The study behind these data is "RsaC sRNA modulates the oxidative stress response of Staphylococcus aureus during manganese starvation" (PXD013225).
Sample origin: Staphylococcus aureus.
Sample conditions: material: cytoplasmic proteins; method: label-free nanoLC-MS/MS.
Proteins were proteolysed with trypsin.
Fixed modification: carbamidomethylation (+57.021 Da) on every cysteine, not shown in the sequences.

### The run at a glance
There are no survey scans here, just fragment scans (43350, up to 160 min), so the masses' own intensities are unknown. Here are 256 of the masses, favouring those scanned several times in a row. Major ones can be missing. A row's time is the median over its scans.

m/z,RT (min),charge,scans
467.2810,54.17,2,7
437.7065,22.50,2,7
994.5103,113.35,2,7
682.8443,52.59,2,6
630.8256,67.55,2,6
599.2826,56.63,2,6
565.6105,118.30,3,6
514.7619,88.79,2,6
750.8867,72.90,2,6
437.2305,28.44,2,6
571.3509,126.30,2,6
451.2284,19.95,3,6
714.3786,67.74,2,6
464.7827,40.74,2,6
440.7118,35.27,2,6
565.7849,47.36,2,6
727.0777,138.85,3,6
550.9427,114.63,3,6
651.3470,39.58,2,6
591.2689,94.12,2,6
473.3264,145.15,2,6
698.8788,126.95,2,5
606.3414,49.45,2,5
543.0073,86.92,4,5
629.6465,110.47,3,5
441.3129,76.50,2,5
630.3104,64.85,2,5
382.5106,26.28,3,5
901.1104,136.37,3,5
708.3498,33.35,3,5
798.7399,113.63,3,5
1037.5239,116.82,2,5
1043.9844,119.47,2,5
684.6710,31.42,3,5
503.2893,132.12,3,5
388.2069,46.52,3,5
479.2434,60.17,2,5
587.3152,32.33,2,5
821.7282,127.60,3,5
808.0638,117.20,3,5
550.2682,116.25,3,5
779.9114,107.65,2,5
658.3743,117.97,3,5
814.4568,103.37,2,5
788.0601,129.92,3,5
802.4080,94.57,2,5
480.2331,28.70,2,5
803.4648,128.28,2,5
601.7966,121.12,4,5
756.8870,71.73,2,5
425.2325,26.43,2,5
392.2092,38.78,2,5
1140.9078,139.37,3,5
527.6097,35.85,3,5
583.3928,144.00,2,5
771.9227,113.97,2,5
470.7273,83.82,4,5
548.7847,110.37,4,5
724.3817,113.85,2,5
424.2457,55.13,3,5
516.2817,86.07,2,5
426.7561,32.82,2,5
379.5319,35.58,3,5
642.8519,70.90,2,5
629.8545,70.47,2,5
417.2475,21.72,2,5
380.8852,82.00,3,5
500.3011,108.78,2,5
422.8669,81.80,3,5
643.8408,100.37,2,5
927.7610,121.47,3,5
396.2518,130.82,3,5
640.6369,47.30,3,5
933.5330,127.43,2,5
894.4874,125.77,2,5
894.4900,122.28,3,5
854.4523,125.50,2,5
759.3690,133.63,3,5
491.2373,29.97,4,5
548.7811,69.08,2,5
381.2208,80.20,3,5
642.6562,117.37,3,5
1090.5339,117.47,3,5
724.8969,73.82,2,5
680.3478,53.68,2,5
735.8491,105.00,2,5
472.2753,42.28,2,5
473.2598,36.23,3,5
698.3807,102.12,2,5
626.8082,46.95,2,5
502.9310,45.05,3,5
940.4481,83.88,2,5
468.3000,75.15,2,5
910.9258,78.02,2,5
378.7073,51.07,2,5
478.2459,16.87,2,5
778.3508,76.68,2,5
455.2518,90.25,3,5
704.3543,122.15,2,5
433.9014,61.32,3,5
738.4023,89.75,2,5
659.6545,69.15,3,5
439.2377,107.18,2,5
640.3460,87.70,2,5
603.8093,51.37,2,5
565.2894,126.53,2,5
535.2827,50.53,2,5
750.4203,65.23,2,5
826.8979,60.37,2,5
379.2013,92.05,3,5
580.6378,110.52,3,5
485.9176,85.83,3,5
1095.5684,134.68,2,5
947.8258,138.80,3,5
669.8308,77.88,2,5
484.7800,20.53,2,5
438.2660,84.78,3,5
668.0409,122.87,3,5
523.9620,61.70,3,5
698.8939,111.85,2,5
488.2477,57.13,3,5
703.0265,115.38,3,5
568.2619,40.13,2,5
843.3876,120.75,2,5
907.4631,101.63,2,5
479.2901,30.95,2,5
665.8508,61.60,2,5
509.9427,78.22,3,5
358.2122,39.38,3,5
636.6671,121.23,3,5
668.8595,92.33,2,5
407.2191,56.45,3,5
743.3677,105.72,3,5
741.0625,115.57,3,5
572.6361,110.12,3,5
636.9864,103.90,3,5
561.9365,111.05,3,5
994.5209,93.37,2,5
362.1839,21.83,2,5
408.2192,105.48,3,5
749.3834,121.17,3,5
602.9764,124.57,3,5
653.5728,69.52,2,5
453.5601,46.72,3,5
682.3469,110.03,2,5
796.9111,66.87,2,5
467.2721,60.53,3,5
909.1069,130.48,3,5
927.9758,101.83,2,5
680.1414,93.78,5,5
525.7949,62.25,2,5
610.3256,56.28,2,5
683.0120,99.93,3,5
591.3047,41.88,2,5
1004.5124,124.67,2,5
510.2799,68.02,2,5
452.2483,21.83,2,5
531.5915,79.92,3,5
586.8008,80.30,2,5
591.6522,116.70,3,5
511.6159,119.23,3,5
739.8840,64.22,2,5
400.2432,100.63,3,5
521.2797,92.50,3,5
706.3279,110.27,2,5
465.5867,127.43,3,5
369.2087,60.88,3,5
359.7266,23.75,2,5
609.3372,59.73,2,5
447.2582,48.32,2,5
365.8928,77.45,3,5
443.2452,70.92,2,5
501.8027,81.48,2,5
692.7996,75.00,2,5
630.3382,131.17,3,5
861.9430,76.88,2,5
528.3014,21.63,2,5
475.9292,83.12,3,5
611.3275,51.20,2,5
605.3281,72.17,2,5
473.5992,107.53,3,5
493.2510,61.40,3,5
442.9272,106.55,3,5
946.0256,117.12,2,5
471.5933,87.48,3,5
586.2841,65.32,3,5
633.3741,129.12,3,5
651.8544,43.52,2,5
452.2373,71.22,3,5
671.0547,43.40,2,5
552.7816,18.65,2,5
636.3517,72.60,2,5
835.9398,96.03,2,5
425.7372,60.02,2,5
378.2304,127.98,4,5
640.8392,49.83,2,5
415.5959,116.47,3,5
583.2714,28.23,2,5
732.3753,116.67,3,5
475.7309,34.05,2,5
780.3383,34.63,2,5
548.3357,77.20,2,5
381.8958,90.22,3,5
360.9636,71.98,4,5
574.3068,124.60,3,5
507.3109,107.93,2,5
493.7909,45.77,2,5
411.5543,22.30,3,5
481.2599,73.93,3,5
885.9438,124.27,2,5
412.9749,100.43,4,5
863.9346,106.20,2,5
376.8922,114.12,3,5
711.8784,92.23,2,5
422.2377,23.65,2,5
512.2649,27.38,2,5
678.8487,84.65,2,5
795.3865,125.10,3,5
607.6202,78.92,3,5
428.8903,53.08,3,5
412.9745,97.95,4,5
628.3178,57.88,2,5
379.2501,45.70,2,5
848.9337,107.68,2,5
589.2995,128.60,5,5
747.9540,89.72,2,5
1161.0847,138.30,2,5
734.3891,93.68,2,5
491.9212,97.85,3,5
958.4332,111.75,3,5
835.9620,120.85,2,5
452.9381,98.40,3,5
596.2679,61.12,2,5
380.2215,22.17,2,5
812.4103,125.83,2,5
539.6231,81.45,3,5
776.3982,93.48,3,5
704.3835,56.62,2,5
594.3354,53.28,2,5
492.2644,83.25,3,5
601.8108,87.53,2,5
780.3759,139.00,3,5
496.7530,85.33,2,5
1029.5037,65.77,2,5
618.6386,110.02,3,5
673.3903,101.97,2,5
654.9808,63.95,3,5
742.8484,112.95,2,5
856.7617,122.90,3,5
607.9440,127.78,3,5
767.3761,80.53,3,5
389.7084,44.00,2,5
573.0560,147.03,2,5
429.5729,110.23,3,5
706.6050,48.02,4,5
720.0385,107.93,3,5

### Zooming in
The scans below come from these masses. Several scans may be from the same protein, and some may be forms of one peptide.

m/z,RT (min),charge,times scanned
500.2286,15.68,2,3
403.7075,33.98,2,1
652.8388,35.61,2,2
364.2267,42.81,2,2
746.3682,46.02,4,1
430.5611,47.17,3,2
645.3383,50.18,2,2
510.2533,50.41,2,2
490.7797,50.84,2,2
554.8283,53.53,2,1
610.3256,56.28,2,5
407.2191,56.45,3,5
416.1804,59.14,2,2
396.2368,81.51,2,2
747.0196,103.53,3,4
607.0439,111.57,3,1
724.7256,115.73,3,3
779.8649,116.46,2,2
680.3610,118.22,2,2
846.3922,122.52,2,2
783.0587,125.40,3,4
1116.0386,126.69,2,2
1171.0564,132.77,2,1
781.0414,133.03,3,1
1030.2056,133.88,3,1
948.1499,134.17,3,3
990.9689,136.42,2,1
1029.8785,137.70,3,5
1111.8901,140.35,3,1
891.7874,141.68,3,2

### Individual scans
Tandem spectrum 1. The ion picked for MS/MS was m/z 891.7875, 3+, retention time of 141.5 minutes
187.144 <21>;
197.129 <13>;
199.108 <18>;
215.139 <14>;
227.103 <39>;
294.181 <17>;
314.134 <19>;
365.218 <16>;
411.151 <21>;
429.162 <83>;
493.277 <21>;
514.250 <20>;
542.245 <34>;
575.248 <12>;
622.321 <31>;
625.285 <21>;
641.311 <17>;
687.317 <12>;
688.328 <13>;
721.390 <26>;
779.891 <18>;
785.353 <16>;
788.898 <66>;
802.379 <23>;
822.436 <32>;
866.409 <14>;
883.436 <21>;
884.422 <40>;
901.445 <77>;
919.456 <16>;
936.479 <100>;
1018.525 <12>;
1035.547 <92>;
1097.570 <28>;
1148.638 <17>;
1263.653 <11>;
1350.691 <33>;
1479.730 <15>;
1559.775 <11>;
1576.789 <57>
Marked peaks: 294.181 [y2 +FK], 365.218 [y3 +A], 493.277 [y4 +Q], 622.321 [y5 +E], 721.390 [y6 +V], 822.436 [y7 +T], 936.479 [y8 +N], 1035.547 [y9 +V], 1148.638 [y10 +I], 1263.653 [y11 +D], 1350.691 [y12 +S], 1479.730 [y13 +E], 1576.789 [y14 +P], 788.898 [y14^2], 215.139 [b2 +TL], 575.248 [b5 +MND], 688.328 [b6 +L], 802.379 [b7 +N], 901.445 [b8 +V], 1097.570 [b10 +PV], 919.456 [y8-NH3], 1018.525 [y9-NH3], 779.891 [y14-H2O^2], 197.129 [b2-H2O], 785.353 [b7-NH3], 883.436 [b8-H2O], 884.422 [b8-NH3], 187.144 [a2], 199.108 [int(PE-CO)], 227.103 [int(PE)], 314.134 [int(PES)], 429.162 [int(PESD)], 542.245 [int(PESDI)], 625.285 [int(PVPESD)], 641.311 [int(PESDIV)]
Putative peptide: TLMNDLNVPVPESDIVNTVEQAFK, 0.99

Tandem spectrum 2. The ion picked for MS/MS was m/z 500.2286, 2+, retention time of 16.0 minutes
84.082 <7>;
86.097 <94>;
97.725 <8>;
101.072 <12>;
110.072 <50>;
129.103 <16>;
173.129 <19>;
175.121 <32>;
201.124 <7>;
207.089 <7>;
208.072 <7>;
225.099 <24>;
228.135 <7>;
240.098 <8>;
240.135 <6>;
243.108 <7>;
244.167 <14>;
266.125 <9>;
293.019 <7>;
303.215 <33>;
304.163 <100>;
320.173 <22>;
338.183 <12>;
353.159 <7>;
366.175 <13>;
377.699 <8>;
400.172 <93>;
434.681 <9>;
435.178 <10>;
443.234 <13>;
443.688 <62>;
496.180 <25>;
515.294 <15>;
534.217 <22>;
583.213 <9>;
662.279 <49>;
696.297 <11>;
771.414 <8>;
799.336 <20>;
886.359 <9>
Marked peaks: 175.121 [y1 +R], 304.163 [y2 +E], 534.217 [y4 +DD], 662.279 [y5 +Q], 799.336 [y6 +H], 400.172 [y6^2], 443.688 [y7^2 +S], 201.124 [b2 +IS], 338.183 [b3 +H], 696.297 [b6 +QDD], 434.681 [y7-H2O^2], 435.178 [y7-NH3^2], 320.173 [b3-H2O], 173.129 [a2], 207.089 [int(SH-H2O)], 225.099 [int(SH)], 266.125 [int(HQ)], 353.159 [int(SHQ)], 496.180 [int(HQDD)], 86.097 [imm. L/I], 101.072 [imm. Q], 110.072 [imm. H]
Putative peptide: ISHQDDER, 0.99

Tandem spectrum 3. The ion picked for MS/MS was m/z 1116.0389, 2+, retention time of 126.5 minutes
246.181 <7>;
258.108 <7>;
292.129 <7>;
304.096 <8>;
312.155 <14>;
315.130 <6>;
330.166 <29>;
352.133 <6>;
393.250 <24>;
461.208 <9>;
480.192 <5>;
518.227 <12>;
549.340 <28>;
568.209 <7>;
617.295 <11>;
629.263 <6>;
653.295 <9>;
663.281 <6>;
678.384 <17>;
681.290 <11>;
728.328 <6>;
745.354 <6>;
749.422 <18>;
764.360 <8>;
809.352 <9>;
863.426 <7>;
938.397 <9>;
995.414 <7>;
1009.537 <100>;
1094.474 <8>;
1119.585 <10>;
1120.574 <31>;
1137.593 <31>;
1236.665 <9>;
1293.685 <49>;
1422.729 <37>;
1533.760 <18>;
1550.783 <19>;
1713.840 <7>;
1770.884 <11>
Marked peaks: 246.181 [y2 +VK], 393.250 [y3 +F], 549.340 [y5 +GV], 678.384 [y6 +E], 749.422 [y7 +A], 1009.537 [y9 +PY], 1137.593 [y10 +Q], 1236.665 [y11 +V], 1293.685 [y12 +G], 1422.729 [y13 +E], 1550.783 [y14 +Q], 1713.840 [y15 +Y], 1770.884 [y16 +G], 330.166 [b3 +LTD], 461.208 [b4 +M], 518.227 [b5 +G], 681.290 [b6 +Y], 809.352 [b7 +Q], 938.397 [b8 +E], 995.414 [b9 +G], 1094.474 [b10 +V], 1119.585 [y10-H2O], 1120.574 [y10-NH3], 1533.760 [y14-NH3], 312.155 [b3-H2O], 663.281 [b6-H2O], 653.295 [a6], 258.108 [int(QE)], 292.129 [int(YQ)], 304.096 [int(DMG)], 315.130 [int(QEG)], 352.133 [int(MGY)], 480.192 [int(MGYQ)], 617.295 [int(PYAEGV)]
Putative peptide: LTDMGYQEGVQPYAEGVFVK, 0.99

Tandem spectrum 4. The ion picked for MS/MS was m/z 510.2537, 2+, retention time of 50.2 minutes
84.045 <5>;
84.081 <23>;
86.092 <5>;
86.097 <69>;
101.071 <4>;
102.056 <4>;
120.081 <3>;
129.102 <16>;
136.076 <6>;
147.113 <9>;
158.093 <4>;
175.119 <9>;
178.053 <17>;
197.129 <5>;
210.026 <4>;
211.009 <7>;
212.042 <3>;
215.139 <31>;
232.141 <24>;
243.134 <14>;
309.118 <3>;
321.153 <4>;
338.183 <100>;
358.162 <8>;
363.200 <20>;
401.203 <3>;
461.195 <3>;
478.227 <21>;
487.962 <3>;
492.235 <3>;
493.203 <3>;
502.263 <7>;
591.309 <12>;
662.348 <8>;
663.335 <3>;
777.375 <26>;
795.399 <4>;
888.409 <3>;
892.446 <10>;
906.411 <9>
Marked peaks: 175.119 [y1 +R], 363.200 [y3 +ST], 478.227 [y4 +N[Deamidated]], 591.309 [y5 +L], 662.348 [y6 +A], 777.375 [y7 +D], 906.411 [y8 +E], 243.134 [b2 +IE], 358.162 [b3 +D], 158.093 [y1-NH3], 461.195 [y4-NH3], 888.409 [y8-H2O], 215.139 [a2], 84.045 [imm. E-H2O], 86.097 [imm. L/I], 102.056 [imm. E]
Putative peptide: IEDALN[Deamidated]STR, 0.99

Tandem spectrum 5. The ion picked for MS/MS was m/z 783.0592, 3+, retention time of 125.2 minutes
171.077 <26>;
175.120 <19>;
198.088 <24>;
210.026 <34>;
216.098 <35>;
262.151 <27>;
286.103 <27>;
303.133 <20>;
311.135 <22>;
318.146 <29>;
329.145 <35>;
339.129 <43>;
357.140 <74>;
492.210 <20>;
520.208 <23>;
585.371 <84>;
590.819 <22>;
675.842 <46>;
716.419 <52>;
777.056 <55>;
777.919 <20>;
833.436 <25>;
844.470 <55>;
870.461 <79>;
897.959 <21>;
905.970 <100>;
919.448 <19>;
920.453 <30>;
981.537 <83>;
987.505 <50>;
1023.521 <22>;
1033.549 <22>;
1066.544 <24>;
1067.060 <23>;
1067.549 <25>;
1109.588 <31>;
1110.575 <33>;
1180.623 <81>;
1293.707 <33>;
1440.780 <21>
Marked peaks: 175.120 [y1 +R], 262.151 [y2 +S], 585.371 [y5 +PLL], 716.419 [y6 +M], 844.470 [y7 +Q], 981.537 [y8 +H], 1109.588 [y9 +Q], 1180.623 [y10 +A], 590.819 [y10^2], 1293.707 [y11 +I], 1440.780 [y12 +F], 777.919 [y13^2 +N], 870.461 [y15^2 +GQ], 905.970 [y16^2 +A], 987.505 [y17^2 +Y], 1066.544 [y19^2 +SA], 216.098 [b2 +QS], 303.133 [b3 +S], 833.436 [y14-NH3^2], 198.088 [b2-H2O], 286.103 [b3-NH3], 357.140 [b4-NH3], 520.208 [b5-NH3], 777.056 [p-H2O^3]
Putative peptide: QSSAYAGQNFIAQHQMPLLSR, 0.99

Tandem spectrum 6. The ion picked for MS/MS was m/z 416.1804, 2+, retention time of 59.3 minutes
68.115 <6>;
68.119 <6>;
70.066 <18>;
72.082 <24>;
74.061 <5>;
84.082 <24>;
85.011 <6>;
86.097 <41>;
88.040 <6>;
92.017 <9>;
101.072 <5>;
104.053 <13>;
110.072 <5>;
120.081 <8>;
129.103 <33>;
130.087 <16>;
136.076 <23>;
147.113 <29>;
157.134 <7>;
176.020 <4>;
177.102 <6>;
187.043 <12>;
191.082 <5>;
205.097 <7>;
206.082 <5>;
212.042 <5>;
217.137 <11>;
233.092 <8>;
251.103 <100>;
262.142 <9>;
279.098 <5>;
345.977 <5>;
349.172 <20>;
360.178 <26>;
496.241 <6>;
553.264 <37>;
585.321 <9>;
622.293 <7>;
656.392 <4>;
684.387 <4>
Marked peaks: 147.113 [y1 +K], 262.142 [y2 +D], 349.172 [y3 +S], 496.241 [y4 +F], 553.264 [y5 +G], 279.098 [b2 +DY], 129.103 [y1-H2O], 130.087 [y1-NH3], 88.040 [a1], 251.103 [a2], 177.102 [int(GF-CO)], 205.097 [int(GF)], 84.082 [imm. K-NH3], 120.081 [imm. F], 136.076 [imm. Y]
Putative peptide: DYGFSDK, 0.99

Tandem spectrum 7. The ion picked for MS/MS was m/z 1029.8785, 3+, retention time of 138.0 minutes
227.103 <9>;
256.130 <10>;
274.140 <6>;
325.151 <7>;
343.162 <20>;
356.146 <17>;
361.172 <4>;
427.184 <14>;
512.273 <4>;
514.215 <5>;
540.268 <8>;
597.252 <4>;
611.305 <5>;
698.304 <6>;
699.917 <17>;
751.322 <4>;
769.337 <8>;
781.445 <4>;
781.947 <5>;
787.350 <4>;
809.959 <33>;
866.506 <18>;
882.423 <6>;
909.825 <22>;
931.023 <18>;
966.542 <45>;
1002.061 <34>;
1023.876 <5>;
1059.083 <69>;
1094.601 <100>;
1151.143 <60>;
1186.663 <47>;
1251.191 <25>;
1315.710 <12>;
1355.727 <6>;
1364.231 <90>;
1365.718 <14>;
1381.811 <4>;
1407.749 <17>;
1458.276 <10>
Marked peaks: 699.917 [y13^2], 781.445 [y14^2 +Y], 809.959 [y15^2 +G], 866.506 [y16^2 +I], 931.023 [y17^2 +E], 966.542 [y18^2 +A], 1002.061 [y19^2 +A], 1059.083 [y20^2 +N], 1094.601 [y21^2 +A], 1151.143 [y22^2 +L], 1186.663 [y23^2 +A], 1251.191 [y24^2 +E], 1315.710 [y25^2 +E], 1364.231 [y26^2 +P], 1407.749 [y27^2 +S], 1458.276 [y28^2 +T], 274.140 [b3 +TAT], 361.172 [b4 +S], 787.350 [b8], 1381.811 [y13-NH3], 1355.727 [y26-NH3^2], 256.130 [b3-H2O], 343.162 [b4-H2O], 698.304 [b7-H2O], 769.337 [b8-H2O], 882.423 [b9-H2O], 1023.876 [p-H2O^3], 227.103 [int(PE)], 356.146 [int(PEE)], 427.184 [int(PEEA)], 540.268 [int(PEEAL)], 611.305 [int(PEEALA)], 781.947 [y14^2+i]
Putative peptide: TATSPEEALANAAEIGYPVVVRPSYVLGGR, 0.99

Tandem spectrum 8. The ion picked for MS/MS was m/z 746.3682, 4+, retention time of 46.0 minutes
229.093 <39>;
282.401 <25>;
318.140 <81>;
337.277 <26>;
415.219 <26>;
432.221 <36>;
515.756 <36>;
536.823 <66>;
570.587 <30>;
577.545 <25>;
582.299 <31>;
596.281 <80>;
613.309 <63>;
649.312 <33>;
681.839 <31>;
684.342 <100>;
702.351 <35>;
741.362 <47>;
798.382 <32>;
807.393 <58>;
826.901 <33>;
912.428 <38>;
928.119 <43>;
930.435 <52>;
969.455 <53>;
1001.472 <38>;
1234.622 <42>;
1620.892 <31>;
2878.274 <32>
Marked peaks: -
Putative peptide: not identified

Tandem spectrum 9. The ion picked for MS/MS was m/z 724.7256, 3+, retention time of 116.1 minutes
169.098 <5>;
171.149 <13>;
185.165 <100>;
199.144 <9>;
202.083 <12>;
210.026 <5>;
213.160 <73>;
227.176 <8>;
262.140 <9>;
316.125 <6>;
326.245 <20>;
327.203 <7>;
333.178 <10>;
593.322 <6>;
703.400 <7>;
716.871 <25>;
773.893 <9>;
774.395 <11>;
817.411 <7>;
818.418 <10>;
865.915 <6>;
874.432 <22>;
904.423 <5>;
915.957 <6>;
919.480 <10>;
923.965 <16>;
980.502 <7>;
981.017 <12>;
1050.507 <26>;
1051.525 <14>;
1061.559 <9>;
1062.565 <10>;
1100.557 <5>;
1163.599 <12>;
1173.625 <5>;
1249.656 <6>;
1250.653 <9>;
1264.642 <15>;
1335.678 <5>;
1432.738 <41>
Marked peaks: 262.140 [y2 +DK], 333.178 [y3 +A], 703.400 [y6 +KEI], 919.480 [y8 +TD], 1050.507 [y9 +M], 1163.599 [y10 +I], 1264.642 [y11 +T], 1335.678 [y12 +A], 1432.738 [y13 +P], 716.871 [y13^2], 773.893 [y14^2 +N], 817.411 [y15^2 +S], 874.432 [y16^2 +N], 923.965 [y17^2 +V], 980.502 [y18^2 +L], 213.160 [b2 +VI], 326.245 [b3 +L], 865.915 [y16-NH3^2], 185.165 [a2], 169.098 [int(PA)], 202.083 [int(NS)], 227.176 [int(IL)], 316.125 [int(NSN)], 327.203 [int(LVN)], 774.395 [y14^2+i]
Putative peptide: VILVNSNPATIMTDKEIADK, 0.99

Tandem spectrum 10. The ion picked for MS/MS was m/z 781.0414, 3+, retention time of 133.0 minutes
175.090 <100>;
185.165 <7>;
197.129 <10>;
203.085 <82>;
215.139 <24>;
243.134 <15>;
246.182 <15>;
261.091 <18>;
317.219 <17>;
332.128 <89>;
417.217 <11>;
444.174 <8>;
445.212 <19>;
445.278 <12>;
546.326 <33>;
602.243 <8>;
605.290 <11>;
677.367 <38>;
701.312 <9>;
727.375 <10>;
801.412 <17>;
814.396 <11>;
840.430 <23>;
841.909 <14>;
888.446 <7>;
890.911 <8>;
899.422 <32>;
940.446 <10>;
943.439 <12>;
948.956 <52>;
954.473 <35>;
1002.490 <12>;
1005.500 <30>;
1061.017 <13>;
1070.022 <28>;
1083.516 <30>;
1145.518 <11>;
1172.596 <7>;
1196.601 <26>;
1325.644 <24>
Marked peaks: 246.182 [y2 +VK], 317.219 [y3 +A], 445.278 [y4 +Q], 546.326 [y5 +T], 677.367 [y6 +M], 840.430 [y7 +Y], 954.473 [y8 +N], 1083.516 [y9 +E], 1196.601 [y10 +L], 1325.644 [y11 +E], 727.375 [y12^2 +K], 841.909 [y14^2 +ND], 899.422 [y15^2 +D], 948.956 [y16^2 +V], 1005.500 [y17^2 +I], 1070.022 [y18^2 +E], 203.085 [b2 +AM], 332.128 [b3 +E], 445.212 [b4 +I], 1145.518 [b10], 890.911 [y15-NH3^2], 940.446 [y16-NH3^2], 1061.017 [y18-H2O^2], 175.090 [a2], 417.217 [a4], 215.139 [int(EI-CO)], 243.134 [int(EI)], 261.091 [int(ME)], 444.174 [int(VDND)]
Putative peptide: AMEIVDNDKELENYMTQAVK, 0.99

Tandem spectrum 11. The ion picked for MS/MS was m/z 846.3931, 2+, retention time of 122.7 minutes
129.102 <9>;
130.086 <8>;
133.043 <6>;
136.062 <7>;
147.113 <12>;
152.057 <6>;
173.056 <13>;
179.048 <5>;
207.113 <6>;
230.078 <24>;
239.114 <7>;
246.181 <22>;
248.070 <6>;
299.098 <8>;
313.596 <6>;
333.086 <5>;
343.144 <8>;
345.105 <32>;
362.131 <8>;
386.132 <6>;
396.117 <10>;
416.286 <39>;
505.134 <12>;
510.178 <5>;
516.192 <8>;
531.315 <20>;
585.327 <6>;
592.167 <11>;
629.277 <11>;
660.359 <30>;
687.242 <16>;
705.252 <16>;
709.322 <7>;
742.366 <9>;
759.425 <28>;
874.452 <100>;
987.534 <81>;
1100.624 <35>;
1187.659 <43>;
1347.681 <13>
Marked peaks: 147.113 [y1 +K], 246.181 [y2 +V], 416.286 [y4 +GI], 531.315 [y5 +D], 660.359 [y6 +E], 759.425 [y7 +V], 874.452 [y8 +D], 987.534 [y9 +I], 1100.624 [y10 +L], 1187.659 [y11 +S], 1347.681 [y12 +C], 173.056 [b2 +DG], 230.078 [b3 +G], 345.105 [b4 +D], 505.134 [b5 +C], 592.167 [b6 +S], 705.252 [b7 +L], 129.102 [y1-H2O], 130.086 [y1-NH3], 585.327 [y11-H2O^2], 687.242 [b7-H2O], 248.070 [int(CS)], 333.086 [int(GDC)], 133.043 [imm. C(cam)]
Putative peptide: DGGDCSLIDVEDGIVK, 0.99

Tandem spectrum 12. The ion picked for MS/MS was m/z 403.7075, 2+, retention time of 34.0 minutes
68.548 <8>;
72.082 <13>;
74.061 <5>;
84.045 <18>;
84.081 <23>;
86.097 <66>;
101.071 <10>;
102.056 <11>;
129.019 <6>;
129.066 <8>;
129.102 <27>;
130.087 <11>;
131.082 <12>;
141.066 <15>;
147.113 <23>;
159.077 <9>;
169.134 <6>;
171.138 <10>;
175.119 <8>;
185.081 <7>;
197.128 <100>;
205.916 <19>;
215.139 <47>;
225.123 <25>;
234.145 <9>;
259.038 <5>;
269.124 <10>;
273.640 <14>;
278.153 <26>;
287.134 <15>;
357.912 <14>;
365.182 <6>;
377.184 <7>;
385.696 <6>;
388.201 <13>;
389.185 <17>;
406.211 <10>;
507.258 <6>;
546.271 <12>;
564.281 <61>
Marked peaks: 147.113 [y1 +K], 278.153 [y2 +M], 406.211 [y3 +Q], 507.258 [y4 +T], 564.281 [y5 +G], 129.102 [y1-H2O], 130.087 [y1-NH3], 388.201 [y3-H2O], 389.185 [y3-NH3], 546.271 [y5-H2O], 273.640 [y5-H2O^2], 225.123 [b2-H2O], 102.056 [a1], 215.139 [a2], 131.082 [int(GT-CO)], 141.066 [int(GT-H2O)], 159.077 [int(GT)], 269.124 [int(GTQ-H2O)], 287.134 [int(GTQ)], 74.061 [imm. T], 84.045 [imm. E-H2O], 84.081 [imm. K-NH3], 86.097 [imm. L/I], 101.071 [imm. Q]
Putative peptide: ELGTQMK, 0.95

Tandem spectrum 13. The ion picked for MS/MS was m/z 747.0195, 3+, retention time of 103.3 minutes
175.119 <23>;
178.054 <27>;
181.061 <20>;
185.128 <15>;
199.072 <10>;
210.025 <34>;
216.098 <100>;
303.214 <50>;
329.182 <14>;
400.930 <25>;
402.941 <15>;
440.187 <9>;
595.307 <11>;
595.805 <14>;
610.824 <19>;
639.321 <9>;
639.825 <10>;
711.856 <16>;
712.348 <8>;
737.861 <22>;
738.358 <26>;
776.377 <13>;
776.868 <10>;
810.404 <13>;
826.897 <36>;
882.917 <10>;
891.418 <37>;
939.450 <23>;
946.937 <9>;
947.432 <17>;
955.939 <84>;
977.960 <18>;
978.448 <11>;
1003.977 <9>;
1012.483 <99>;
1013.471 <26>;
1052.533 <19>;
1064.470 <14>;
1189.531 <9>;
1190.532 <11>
Marked peaks: 175.119 [y1 +R], 610.824 [y9^2], 711.856 [y11^2 +SD], 776.377 [y12^2 +E], 826.897 [y13^2 +T], 891.418 [y14^2 +E], 955.939 [y15^2 +E], 1012.483 [y16^2 +I], 216.098 [b2 +SQ], 329.182 [b3 +I], 946.937 [y15-H2O^2], 947.432 [y15-NH3^2], 1003.977 [y16-NH3^2], 199.072 [b2-NH3]
Putative peptide: SQIEETESDFDREKLQER, 0.90

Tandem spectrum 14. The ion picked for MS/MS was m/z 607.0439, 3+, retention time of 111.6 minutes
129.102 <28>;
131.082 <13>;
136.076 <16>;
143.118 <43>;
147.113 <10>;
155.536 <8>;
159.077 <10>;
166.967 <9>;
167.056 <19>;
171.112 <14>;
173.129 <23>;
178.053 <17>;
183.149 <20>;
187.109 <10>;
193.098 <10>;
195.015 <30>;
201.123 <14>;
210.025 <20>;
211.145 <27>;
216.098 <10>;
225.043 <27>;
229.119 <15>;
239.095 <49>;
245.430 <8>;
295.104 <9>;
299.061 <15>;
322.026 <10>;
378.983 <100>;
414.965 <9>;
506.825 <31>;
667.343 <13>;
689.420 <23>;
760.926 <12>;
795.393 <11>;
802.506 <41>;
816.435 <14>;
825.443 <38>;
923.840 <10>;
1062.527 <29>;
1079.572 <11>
Marked peaks: -
Putative peptide: none found

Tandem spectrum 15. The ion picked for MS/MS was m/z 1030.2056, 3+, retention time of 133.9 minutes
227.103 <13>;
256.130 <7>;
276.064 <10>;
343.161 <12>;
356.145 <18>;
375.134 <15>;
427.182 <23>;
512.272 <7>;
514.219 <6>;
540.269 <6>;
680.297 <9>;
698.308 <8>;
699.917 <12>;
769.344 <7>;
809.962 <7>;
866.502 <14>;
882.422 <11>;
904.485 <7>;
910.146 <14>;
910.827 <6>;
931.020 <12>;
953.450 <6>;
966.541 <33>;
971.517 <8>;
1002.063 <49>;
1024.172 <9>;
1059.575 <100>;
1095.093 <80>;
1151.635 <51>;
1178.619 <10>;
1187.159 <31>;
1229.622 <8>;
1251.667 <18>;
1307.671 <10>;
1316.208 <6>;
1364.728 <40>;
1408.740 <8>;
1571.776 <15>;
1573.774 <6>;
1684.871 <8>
Relative to scan 7, the neutral mass is about 0.98 Da heavier. Shared peaks include scan 7's y13^2, y15^2, y16^2, y17^2, y18^2 and y19^2. Shifted by that mass, divided by the ion's charge: that scan's y20^2 to 1059.575, y21^2 to 1095.093, y22^2 to 1151.635, y23^2 to 1187.159, y24^2 to 1251.667.
Marked peaks: 699.917 [y13^2], 809.962 [y15^2 +GY], 866.502 [y16^2 +I], 931.020 [y17^2 +E], 966.541 [y18^2 +A], 1002.063 [y19^2 +A], 1059.575 [y20^2 +N[Deamidated]], 1095.093 [y21^2 +A], 1151.635 [y22^2 +L], 1187.159 [y23^2 +A], 1251.667 [y24^2 +E], 1316.208 [y25^2 +E], 1364.728 [y26^2 +P], 1307.671 [y25-NH3^2], 256.130 [b3-H2O], 343.161 [b4-H2O], 698.308 [b7-H2O], 769.344 [b8-H2O], 882.422 [b9-H2O], 953.450 [b10-H2O], 227.103 [int(PE)], 356.145 [int(PEE)], 427.182 [int(PEEA)], 540.269 [int(PEEAL)]
Putative peptide: TATSPEEALAN[Deamidated]AAEIGYPVVVRPSYVLGGR, 0.90

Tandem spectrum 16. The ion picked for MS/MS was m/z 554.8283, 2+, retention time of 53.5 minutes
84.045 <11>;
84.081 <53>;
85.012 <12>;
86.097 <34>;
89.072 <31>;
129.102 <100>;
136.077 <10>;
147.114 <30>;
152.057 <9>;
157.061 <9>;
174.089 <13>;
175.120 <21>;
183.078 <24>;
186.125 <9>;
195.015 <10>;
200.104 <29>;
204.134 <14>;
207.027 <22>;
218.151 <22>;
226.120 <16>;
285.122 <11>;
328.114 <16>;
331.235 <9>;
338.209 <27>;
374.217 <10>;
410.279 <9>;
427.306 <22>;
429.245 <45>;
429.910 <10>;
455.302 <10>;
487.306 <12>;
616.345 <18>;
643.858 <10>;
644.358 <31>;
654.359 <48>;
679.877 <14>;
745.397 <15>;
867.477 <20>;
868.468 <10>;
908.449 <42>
Marked peaks: 147.114 [y1 +K], 204.134 [y2 +G], 429.245 [y4 +PQ], 654.359 [y6 +PQ], 867.477 [y8 +NV], 455.302 [b4], 129.102 [y1-H2O], 186.125 [y2-H2O], 427.306 [a4], 84.045 [imm. Q-NH3], 84.081 [imm. K-NH3], 86.097 [imm. L/I]
Putative peptide: KINVPQPQGK, 0.99

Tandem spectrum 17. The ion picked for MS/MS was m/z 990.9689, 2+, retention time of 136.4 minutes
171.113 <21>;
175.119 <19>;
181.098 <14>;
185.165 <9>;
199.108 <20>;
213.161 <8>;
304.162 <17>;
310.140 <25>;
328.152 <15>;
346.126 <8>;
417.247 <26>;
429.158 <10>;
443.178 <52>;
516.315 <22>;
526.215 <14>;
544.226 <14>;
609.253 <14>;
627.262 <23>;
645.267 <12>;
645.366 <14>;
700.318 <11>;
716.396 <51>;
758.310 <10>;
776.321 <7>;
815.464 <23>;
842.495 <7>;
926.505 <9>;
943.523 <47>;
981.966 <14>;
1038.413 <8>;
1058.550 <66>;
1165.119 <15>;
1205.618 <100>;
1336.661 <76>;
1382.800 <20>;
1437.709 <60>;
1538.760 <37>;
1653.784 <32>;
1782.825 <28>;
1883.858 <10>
Marked peaks: 175.119 [y1 +R], 304.162 [y2 +E], 417.247 [y3 +I], 516.315 [y4 +V], 716.396 [y6 +AE], 815.464 [y7 +V], 943.523 [y8 +Q], 1058.550 [y9 +D], 1205.618 [y10 +F], 1336.661 [y11 +M], 1437.709 [y12 +T], 1538.760 [y13 +T], 1653.784 [y14 +D], 1782.825 [y15 +E], 1883.858 [y16 +T], 199.108 [b2 +PT], 328.152 [b3 +E], 443.178 [b4 +D], 544.226 [b5 +T], 776.321 [b7 +TM], 1038.413 [b9 +FD], 926.505 [y8-NH3], 181.098 [b2-H2O], 310.140 [b3-H2O], 526.215 [b5-H2O], 627.262 [b6-H2O], 758.310 [b7-H2O], 171.113 [a2], 981.966 [p-H2O^2], 185.165 [int(VI-CO)], 213.161 [int(VI)], 346.126 [int(TED)]
Putative peptide: PTEDTTMFDQVAEVIER, 0.99

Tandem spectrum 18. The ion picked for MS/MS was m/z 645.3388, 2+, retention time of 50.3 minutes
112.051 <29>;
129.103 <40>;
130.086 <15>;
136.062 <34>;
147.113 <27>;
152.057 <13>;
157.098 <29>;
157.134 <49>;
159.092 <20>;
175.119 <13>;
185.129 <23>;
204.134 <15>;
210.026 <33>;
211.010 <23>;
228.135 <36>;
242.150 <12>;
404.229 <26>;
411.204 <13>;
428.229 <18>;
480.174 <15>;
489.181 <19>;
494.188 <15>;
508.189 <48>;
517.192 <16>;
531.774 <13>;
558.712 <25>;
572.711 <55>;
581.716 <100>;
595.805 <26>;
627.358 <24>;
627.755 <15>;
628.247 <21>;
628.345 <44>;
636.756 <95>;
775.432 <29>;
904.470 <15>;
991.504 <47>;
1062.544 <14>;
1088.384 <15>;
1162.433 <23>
Marked peaks: 175.119 [y1 +R], 775.432 [y6], 904.470 [y7 +E], 991.504 [y8 +S], 1062.544 [y9 +A], 531.774 [y9^2], 595.805 [y11^2 +GA], 157.098 [b2 +VG], 228.135 [b3 +A], 129.103 [a2]
Putative peptide: VGAASETELKER, 0.99

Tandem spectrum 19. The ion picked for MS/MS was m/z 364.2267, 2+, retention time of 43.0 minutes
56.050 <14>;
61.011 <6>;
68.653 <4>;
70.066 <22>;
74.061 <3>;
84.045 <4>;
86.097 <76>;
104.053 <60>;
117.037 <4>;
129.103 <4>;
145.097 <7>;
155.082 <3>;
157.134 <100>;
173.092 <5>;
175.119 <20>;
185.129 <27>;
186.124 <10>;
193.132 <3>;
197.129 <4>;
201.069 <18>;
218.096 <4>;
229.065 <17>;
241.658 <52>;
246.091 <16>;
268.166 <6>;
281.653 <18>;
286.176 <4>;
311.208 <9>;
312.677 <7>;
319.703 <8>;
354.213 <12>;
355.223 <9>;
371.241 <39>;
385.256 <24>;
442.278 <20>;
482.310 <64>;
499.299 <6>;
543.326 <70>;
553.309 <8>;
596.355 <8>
Marked peaks: 175.119 [y1 +R], 371.241 [y3 +PV], 442.278 [y4 +A], 543.326 [y5 +T], 185.129 [b2 +AL], 286.176 [b3 +T], 354.213 [y3-NH3], 319.703 [y6-H2O^2], 268.166 [b3-H2O], 157.134 [a2], 355.223 [p-H2O^2], 145.097 [int(TA-CO)], 155.082 [int(TA-H2O)], 173.092 [int(TA)], 197.129 [int(PV)], 70.066 [imm. P], 74.061 [imm. T], 86.097 [imm. L/I]
Putative peptide: ALTAPVR, 0.99

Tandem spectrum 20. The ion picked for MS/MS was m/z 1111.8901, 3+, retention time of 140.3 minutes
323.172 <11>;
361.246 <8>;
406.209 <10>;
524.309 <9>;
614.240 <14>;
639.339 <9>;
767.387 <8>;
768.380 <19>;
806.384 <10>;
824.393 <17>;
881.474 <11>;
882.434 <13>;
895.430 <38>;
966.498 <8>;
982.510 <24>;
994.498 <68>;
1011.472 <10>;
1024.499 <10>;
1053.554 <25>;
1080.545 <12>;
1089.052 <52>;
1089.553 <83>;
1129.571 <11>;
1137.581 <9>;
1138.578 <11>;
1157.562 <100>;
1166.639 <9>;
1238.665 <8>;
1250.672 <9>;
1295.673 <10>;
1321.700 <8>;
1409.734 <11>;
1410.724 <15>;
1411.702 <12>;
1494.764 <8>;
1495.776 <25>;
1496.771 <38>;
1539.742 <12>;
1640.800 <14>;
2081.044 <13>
Marked peaks: 361.246 [y3 +TIK], 524.309 [y4 +Y], 639.339 [y5 +D], 768.380 [y6 +E], 881.474 [y7 +L], 982.510 [y8 +T], 1053.554 [y9 +A], 1166.639 [y10 +L], 1295.673 [y11 +E], 1410.724 [y12 +D], 1539.742 [y13 +E], 1640.800 [y14 +T], 1089.052 [y19^2], 824.393 [b9], 895.430 [b10 +A], 994.498 [b11 +V], 1157.562 [b12 +Y], 1080.545 [y19-NH3^2], 806.384 [b9-H2O], 1011.472 [b20-NH3^2], 966.498 [a11], 1129.571 [a12], 323.172 [int(PPQ)], 1089.553 [y19^2+i]
Putative peptide: AGVHSGDSIAVYPPQTLTEDELATLEDYTIK, 0.50; else AGVHSGDSIAVYPPQTLTEDEIATLEDYTIK, 0.50
These differ only by I and L, which have the same mass.

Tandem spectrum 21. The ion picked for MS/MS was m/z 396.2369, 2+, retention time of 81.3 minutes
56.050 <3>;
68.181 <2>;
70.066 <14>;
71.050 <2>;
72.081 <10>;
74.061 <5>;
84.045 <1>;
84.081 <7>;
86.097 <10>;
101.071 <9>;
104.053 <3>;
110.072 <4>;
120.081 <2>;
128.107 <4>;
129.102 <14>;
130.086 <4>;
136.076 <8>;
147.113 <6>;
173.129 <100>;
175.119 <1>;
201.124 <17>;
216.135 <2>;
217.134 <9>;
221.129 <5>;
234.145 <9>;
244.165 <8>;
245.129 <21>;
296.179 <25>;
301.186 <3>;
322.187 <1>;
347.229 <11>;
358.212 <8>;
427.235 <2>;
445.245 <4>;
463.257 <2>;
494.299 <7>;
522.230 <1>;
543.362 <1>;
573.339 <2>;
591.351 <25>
Marked peaks: 147.113 [y1 +K], 234.145 [y2 +S], 347.229 [y3 +L], 494.299 [y4 +F], 591.351 [y5 +P], 296.179 [y5^2], 201.124 [b2 +TV], 445.245 [b4 +PF], 129.102 [y1-H2O], 130.086 [y1-NH3], 216.135 [y2-H2O], 573.339 [y5-H2O], 427.235 [b4-H2O], 74.061 [a1], 173.129 [a2], 217.134 [int(PF-CO)], 245.129 [int(PF)], 358.212 [int(PFL)], 70.066 [imm. P], 72.081 [imm. V], 84.081 [imm. K-NH3], 86.097 [imm. L/I], 120.081 [imm. F]
Putative peptide: TVPFLSK, 0.99

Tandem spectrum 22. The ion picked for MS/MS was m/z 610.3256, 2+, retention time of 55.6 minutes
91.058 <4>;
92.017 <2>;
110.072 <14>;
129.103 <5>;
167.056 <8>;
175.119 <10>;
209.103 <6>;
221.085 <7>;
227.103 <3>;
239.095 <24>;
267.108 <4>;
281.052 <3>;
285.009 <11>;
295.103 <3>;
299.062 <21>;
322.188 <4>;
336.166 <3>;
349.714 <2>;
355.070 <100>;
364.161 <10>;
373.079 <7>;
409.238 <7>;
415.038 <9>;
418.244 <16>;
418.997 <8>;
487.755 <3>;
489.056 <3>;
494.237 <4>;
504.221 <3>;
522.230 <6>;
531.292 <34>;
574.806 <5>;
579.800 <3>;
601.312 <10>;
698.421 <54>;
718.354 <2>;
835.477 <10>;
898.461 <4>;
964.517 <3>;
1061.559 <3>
Marked peaks: 175.119 [y1 +R], 698.421 [y6], 349.714 [y6^2], 835.477 [y7 +H], 418.244 [y7^2], 964.517 [y8 +E], 531.292 [y9^2 +P], 574.806 [y10^2 +S], 522.230 [b5], 718.354 [b7 +PV], 409.238 [y7-H2O^2], 504.221 [b5-H2O], 494.237 [a5], 227.103 [int(PE)], 267.108 [int(EH)], 364.161 [int(PEH)], 110.072 [imm. H]
Putative peptide: ASPEHPVLVDR, 0.99

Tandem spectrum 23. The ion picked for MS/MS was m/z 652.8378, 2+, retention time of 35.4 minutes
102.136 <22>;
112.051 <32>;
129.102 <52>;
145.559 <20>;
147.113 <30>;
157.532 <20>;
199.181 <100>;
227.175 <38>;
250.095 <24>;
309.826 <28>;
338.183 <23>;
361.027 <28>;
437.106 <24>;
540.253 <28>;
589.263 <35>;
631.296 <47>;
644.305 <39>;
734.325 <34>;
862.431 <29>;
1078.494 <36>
Marked peaks: 147.113 [y1 +K], 734.325 [y6], 862.431 [y7 +K], 1078.494 [y9 +DT], 227.175 [b2 +LL], 129.102 [y1-H2O], 199.181 [a2]
Putative peptide: LLDTKETENNK, 0.90

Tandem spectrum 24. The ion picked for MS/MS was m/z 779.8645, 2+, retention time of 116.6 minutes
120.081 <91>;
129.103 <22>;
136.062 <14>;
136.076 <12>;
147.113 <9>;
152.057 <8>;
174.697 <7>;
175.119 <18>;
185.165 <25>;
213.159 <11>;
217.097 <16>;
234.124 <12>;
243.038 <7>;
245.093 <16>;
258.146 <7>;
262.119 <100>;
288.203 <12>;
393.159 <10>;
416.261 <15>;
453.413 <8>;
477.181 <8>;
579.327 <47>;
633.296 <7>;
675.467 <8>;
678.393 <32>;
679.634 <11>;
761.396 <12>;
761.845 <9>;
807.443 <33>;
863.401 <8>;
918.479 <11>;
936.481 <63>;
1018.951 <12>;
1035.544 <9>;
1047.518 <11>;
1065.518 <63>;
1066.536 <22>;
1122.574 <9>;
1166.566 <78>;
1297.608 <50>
Marked peaks: 175.119 [y1 +R], 288.203 [y2 +L], 416.261 [y3 +Q], 579.327 [y4 +Y], 678.393 [y5 +V], 807.443 [y6 +E], 936.481 [y7 +E], 1065.518 [y8 +E], 1166.566 [y9 +T], 1297.608 [y10 +M], 262.119 [b2 +FN], 393.159 [b3 +M], 1047.518 [y8-H2O], 245.093 [b2-NH3], 477.181 [b4-NH3], 234.124 [a2], 120.081 [imm. F], 136.076 [imm. Y]
Putative peptide: FNMTEEEVYQLR, 0.99

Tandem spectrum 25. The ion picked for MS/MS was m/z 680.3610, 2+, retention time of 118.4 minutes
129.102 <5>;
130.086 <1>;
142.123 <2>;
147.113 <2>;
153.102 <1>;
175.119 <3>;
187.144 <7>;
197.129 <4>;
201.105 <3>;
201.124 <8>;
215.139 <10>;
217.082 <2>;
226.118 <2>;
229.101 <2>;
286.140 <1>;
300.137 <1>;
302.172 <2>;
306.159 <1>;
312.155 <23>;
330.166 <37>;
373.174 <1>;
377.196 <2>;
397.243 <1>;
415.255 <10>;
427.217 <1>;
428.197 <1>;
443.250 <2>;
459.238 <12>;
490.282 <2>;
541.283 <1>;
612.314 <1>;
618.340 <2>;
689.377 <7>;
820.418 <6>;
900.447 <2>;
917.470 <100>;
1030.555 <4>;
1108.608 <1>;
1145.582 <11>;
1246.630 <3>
Marked peaks: 175.119 [y1 +R], 306.159 [y2 +M], 377.196 [y3 +A], 490.282 [y4 +L], 618.340 [y5 +Q], 689.377 [y6 +A], 820.418 [y7 +M], 917.470 [y8 +P], 459.238 [y8^2], 1030.555 [y9 +I], 1145.582 [y10 +D], 1246.630 [y11 +T], 215.139 [b2 +IT], 330.166 [b3 +D], 443.250 [b4 +I], 900.447 [y8-NH3], 197.129 [b2-H2O], 312.155 [b3-H2O], 187.144 [a2], 302.172 [a3], 415.255 [a4], 201.105 [int(PM-CO)], 217.082 [int(TD)], 229.101 [int(PM)], 300.137 [int(PMA)], 427.217 [int(TDIP)], 428.197 [int(PMAQ)], 541.283 [int(PMAQL)], 612.314 [int(PMAQLA)]
Putative peptide: ITDIPMAQLAMR, 0.99

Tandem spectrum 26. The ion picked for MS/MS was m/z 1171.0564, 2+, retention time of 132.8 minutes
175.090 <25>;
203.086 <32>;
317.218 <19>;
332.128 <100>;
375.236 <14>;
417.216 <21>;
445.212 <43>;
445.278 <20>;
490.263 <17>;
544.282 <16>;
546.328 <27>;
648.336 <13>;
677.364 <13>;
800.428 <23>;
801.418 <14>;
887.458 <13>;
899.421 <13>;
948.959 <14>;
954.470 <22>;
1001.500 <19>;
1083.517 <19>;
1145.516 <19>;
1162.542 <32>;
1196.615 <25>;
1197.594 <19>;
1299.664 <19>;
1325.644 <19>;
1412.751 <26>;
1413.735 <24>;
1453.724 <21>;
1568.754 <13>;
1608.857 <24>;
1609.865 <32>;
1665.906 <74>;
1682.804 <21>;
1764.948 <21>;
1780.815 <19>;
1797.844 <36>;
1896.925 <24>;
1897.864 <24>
The same neutral mass as scan 10, in a different charge state and at about the same time. Recurring here: that scan's y5, y6, y8, y9, y10, y11, y15^2 and y16^2.
Marked peaks: 317.218 [y3 +AVK], 445.278 [y4 +Q], 546.328 [y5 +T], 677.364 [y6 +M], 954.470 [y8 +NY], 1083.517 [y9 +E], 1196.615 [y10 +L], 1325.644 [y11 +E], 1453.724 [y12 +K], 1568.754 [y13 +D], 1682.804 [y14 +N], 1797.844 [y15 +D], 899.421 [y15^2], 1896.925 [y16 +V], 948.959 [y16^2], 203.086 [b2 +AM], 332.128 [b3 +E], 445.212 [b4 +I], 544.282 [b5 +V], 1145.516 [b10], 1780.815 [y15-NH3], 175.090 [a2], 417.216 [a4], 1162.542 [p-NH3^2]
Putative peptide: AMEIVDNDKELENYMTQAVK, 0.99
Further peaks fit a co-eluting peptide: LGGYDAVGPVLQGLNSPVNDLSR, charge 2, m/z 1171.11; its peaks: 375.236 [y3], 490.263 [y4], 800.428 [y7], 887.458 [y8], 1001.500 [y9], 1299.664 [y12], 1412.751 [y13]

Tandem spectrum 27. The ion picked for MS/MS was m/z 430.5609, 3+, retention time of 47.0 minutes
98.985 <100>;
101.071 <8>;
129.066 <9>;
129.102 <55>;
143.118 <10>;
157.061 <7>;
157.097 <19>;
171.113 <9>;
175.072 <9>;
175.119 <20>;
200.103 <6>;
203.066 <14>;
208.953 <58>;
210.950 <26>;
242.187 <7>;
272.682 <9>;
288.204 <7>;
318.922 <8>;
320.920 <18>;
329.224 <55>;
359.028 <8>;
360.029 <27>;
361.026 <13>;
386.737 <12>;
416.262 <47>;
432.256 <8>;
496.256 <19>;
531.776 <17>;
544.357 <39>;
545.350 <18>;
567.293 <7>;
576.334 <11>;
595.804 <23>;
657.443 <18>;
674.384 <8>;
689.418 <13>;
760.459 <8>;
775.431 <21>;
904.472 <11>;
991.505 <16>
Same neutral mass as scan 18, at another charge, but 3 min earlier. The peaks in common include that scan's b2, y1, y6, y7, y8, y9^2 and y11^2.
Marked peaks: 175.119 [y1 +R], 432.256 [y3 +KE], 674.384 [y5 +EL], 775.431 [y6 +T], 904.472 [y7 +E], 991.505 [y8 +S], 496.256 [y8^2], 531.776 [y9^2 +A], 567.293 [y10^2 +A], 595.804 [y11^2 +G], 157.097 [b2 +VG], 129.102 [a2], 200.103 [int(GAA)]
Putative peptide: VGAASETELKER, 0.99

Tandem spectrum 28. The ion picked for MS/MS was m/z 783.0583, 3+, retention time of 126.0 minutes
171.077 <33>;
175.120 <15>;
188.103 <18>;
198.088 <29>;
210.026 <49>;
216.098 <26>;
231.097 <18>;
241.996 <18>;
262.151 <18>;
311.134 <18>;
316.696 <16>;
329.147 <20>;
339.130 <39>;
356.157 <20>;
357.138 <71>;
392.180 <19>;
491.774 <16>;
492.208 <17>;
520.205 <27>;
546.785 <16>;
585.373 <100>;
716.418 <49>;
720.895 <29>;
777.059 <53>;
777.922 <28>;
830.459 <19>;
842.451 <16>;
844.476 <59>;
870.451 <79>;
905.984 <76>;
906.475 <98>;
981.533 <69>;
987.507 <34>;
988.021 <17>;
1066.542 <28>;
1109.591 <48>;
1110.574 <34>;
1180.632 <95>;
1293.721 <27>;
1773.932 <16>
The same precursor as scan 5. Recurring here: that scan's y9, y10, y11, y13^2, y15^2, y16^2, y17^2 and y19^2.
Marked peaks: 175.120 [y1 +R], 262.151 [y2 +S], 585.373 [y5 +PLL], 716.418 [y6 +M], 844.476 [y7 +Q], 981.533 [y8 +H], 1109.591 [y9 +Q], 1180.632 [y10 +A], 1293.721 [y11 +I], 720.895 [y12^2 +F], 777.922 [y13^2 +N], 870.451 [y15^2 +GQ], 905.984 [y16^2 +A], 987.507 [y17^2 +Y], 1066.542 [y19^2 +SA], 216.098 [b2 +QS], 546.785 [y9-NH3^2], 198.088 [b2-H2O], 356.157 [b4-H2O], 357.138 [b4-NH3], 520.205 [b5-NH3], 188.103 [a2], 777.059 [p-H2O^3]
Putative peptide: QSSAYAGQNFIAQHQMPLLSR, 0.99

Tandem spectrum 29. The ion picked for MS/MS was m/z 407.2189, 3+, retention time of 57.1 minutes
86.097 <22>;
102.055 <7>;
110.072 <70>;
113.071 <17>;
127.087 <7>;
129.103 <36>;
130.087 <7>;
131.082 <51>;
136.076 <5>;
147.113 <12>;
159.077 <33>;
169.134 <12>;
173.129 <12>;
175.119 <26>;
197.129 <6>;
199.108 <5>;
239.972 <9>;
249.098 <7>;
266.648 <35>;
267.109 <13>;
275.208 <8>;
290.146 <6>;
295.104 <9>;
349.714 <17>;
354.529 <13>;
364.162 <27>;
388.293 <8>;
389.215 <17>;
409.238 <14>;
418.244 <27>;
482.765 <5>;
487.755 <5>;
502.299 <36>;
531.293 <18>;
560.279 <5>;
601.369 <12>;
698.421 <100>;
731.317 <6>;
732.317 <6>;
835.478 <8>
Same neutral mass as scan 22, at another charge, but 2 min later. Shared peaks include that scan's y1, y6, y6^2, y7, y7^2 and y9^2.
Marked peaks: 175.119 [y1 +R], 290.146 [y2 +D], 389.215 [y3 +V], 502.299 [y4 +L], 601.369 [y5 +V], 698.421 [y6 +P], 349.714 [y6^2], 835.478 [y7 +H], 418.244 [y7^2], 482.765 [y8^2 +E], 531.293 [y9^2 +P], 354.529 [y9^3], 159.077 [b2 +AS], 409.238 [y7-H2O^2], 131.082 [a2], 169.134 [int(PV-CO)], 197.129 [int(PV)], 249.098 [int(EH-H2O)], 267.109 [int(EH)], 364.162 [int(PEH)], 86.097 [imm. L/I], 102.055 [imm. E], 110.072 [imm. H]
Putative peptide: ASPEHPVLVDR, 0.99

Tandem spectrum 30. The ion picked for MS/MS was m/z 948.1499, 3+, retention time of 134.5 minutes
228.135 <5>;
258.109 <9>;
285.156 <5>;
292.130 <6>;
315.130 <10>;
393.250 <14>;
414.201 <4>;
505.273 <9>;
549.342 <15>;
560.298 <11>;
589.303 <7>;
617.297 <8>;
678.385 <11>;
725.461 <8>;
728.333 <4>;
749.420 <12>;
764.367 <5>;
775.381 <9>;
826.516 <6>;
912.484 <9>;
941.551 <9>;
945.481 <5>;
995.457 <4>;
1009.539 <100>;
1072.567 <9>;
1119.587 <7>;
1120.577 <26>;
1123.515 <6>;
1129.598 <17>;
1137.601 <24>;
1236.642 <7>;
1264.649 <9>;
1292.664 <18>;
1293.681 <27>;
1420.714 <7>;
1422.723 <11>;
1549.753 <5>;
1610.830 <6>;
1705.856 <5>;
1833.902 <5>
Compared with scan 3, the neutral mass is about 611.36 Da heavier. The peaks in common include scan 3's y5, y6, y7, y9, y10, y11, y12 and y13. Moved by the same mass: that scan's b4 to 1072.567 (b10 here), b5 to 1129.598 (b11 here), b6 to 1292.664 (b12 here), b7 to 1420.714 (b13 here), b8 to 1549.753 (b14 here).
Marked peaks: 393.250 [y3 +FVK], 549.342 [y5 +GV], 678.385 [y6 +E], 749.420 [y7 +A], 912.484 [y8 +Y], 1009.539 [y9 +P], 505.273 [y9^2], 1137.601 [y10 +Q], 1236.642 [y11 +V], 1293.681 [y12 +G], 1422.723 [y13 +E], 725.461 [b7], 826.516 [b8 +T], 1072.567 [b10 +DM], 1129.598 [b11 +G], 1292.664 [b12 +Y], 1420.714 [b13 +Q], 1549.753 [b14 +E], 775.381 [b14^2], 1705.856 [b16 +GV], 1833.902 [b17 +Q], 1119.587 [y10-H2O], 1120.577 [y10-NH3], 560.298 [y10-H2O^2], 228.135 [int(VQ)], 258.109 [int(QE)], 285.156 [int(GVQ)], 292.130 [int(YQ)], 315.130 [int(QEG)], 414.201 [int(QEGV)], 617.297 [int(PYAEGV)]
Putative peptide: AIIGEKLTDMGYQEGVQPYAEGVFVK, 0.99

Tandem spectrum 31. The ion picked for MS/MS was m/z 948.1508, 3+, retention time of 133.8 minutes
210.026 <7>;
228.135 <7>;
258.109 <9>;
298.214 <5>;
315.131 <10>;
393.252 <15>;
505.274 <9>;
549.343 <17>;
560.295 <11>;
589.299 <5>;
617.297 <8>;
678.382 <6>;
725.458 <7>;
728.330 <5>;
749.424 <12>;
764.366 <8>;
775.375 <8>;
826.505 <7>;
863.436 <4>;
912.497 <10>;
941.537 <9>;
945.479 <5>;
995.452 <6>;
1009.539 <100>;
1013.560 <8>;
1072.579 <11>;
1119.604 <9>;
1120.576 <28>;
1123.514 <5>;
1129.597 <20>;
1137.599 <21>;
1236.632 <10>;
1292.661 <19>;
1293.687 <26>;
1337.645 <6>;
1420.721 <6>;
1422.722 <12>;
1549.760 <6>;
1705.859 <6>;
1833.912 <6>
The same precursor as scan 30. Shared peaks include that scan's y5, y6, y7, y9, y9^2, y10, y12 and y13.
Marked peaks: 393.252 [y3 +FVK], 549.343 [y5 +GV], 678.382 [y6 +E], 749.424 [y7 +A], 1009.539 [y9 +PY], 505.274 [y9^2], 1137.599 [y10 +Q], 1293.687 [y12 +GV], 1422.722 [y13 +E], 298.214 [b3 +AII], 725.458 [b7], 826.505 [b8 +T], 941.537 [b9 +D], 1072.579 [b10 +M], 1129.597 [b11 +G], 1292.661 [b12 +Y], 1420.721 [b13 +Q], 1549.760 [b14 +E], 1705.859 [b16 +GV], 1833.912 [b17 +Q], 1120.576 [y10-NH3], 560.295 [y10-H2O^2], 228.135 [int(VQ)], 258.109 [int(QE)], 315.131 [int(QEG)], 617.297 [int(PYAEGV)]
Putative peptide: AIIGEKLTDMGYQEGVQPYAEGVFVK, 0.99

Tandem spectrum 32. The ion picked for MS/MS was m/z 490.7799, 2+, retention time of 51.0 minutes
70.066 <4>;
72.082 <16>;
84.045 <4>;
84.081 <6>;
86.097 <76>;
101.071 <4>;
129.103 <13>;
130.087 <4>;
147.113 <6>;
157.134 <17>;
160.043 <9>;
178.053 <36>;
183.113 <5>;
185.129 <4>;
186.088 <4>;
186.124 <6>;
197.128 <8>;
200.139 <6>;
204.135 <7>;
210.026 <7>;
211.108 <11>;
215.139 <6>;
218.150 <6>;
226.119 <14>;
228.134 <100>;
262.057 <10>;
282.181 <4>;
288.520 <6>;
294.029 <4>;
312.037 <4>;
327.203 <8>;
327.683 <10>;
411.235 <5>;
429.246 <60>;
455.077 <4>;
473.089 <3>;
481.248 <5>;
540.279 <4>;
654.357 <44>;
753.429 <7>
Relative to scan 16, this peptide measures about 128.10 Da lighter. The peaks in common include scan 16's y1, y2, y4 and y6. Shifted by that mass: that scan's b4 to 327.203 (b3 here).
Marked peaks: 147.113 [y1 +K], 204.135 [y2 +G], 429.246 [y4 +PQ], 654.357 [y6 +PQ], 327.683 [y6^2], 753.429 [y7 +V], 228.134 [b2 +IN], 327.203 [b3 +V], 129.103 [y1-H2O], 130.087 [y1-NH3], 186.124 [y2-H2O], 411.235 [y4-H2O], 540.279 [y5-NH3], 211.108 [b2-NH3], 200.139 [a2], 186.088 [int(QG)], 197.128 [int(VP)], 226.119 [int(PQ)], 70.066 [imm. P], 72.082 [imm. V], 84.045 [imm. Q-NH3], 84.081 [imm. K-NH3], 86.097 [imm. L/I], 101.071 [imm. Q]
Putative peptide: INVPQPQGK, 0.99

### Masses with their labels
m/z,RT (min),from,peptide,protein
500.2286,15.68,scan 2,ISHQDDER,carB
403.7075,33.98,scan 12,ELGTQMK,carB
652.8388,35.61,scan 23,LLDTKETENNK,lukF (or a close relative)
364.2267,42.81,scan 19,ALTAPVR,groEL
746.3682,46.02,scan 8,not assigned,-
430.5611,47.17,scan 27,VGAASETELKER,groEL
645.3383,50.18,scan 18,VGAASETELKER,groEL
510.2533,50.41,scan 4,IEDALN[Deamidated]STR,groEL
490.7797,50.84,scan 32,INVPQPQGK,carB
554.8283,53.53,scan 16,KINVPQPQGK,carB
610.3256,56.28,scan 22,ASPEHPVLVDR,carB
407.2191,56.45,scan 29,ASPEHPVLVDR,carB
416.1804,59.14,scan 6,DYGFSDK,carB
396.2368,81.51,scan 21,TVPFLSK,carB
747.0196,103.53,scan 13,SQIEETESDFDREKLQER,groEL
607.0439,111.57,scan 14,not assigned,-
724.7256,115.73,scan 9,VILVNSNPATIMTDKEIADK,carB
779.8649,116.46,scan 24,FNMTEEEVYQLR,carB
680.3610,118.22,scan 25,ITDIPMAQLAMR,carB
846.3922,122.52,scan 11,DGGDCSLIDVEDGIVK,nfuA
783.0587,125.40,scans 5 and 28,QSSAYAGQNFIAQHQMPLLSR,lukF (or a close relative)
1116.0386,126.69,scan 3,LTDMGYQEGVQPYAEGVFVK,carB
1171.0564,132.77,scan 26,AMEIVDNDKELENYMTQAVK,carB
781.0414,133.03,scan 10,AMEIVDNDKELENYMTQAVK,carB
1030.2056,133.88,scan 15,TATSPEEALAN[Deamidated]AAEIGYPVVVRPSYVLGGR,a variant or close relative of carB
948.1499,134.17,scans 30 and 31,AIIGEKLTDMGYQEGVQPYAEGVFVK,carB
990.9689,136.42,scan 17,PTEDTTMFDQVAEVIER,nfuA
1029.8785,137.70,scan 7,TATSPEEALANAAEIGYPVVVRPSYVLGGR,a variant or close relative of carB
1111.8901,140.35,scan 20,AGVHSGDSIAVYPPQTLTEDELATLEDYTIK (I or L uncertain),carB
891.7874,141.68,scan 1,TLMNDLNVPVPESDIVNTVEQAFK,carB

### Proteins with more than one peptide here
- Scans 1, 2, 3, 6, 7, 9, 10, 12, 15, 16, 20, 21, 22, 24, 25, 26, 29, 30, 31 and 32: 16 peptides of Carbamoyl phosphate synthase large chain (carB, P63739) or of its close relatives.
- Scans 4, 13, 18, 19 and 27: 4 peptides of Chaperonin GroEL (groEL, P63766). These scans cover residues 349-366, 379-390, 394-402 and 443-449 of its 538 residues.
- Scans 5, 23 and 28: 2 peptides of Leukocidin-F subunit (lukF, P31715). These scans cover residues 222-242 and 313-323 of its 323 residues. Each could also come from a close relative.
- Scans 11 and 17: 2 peptides of NifU family protein (nfuA, A0A0D1J5Y0). These scans cover residues 2-18 and 26-41 of its 80 residues.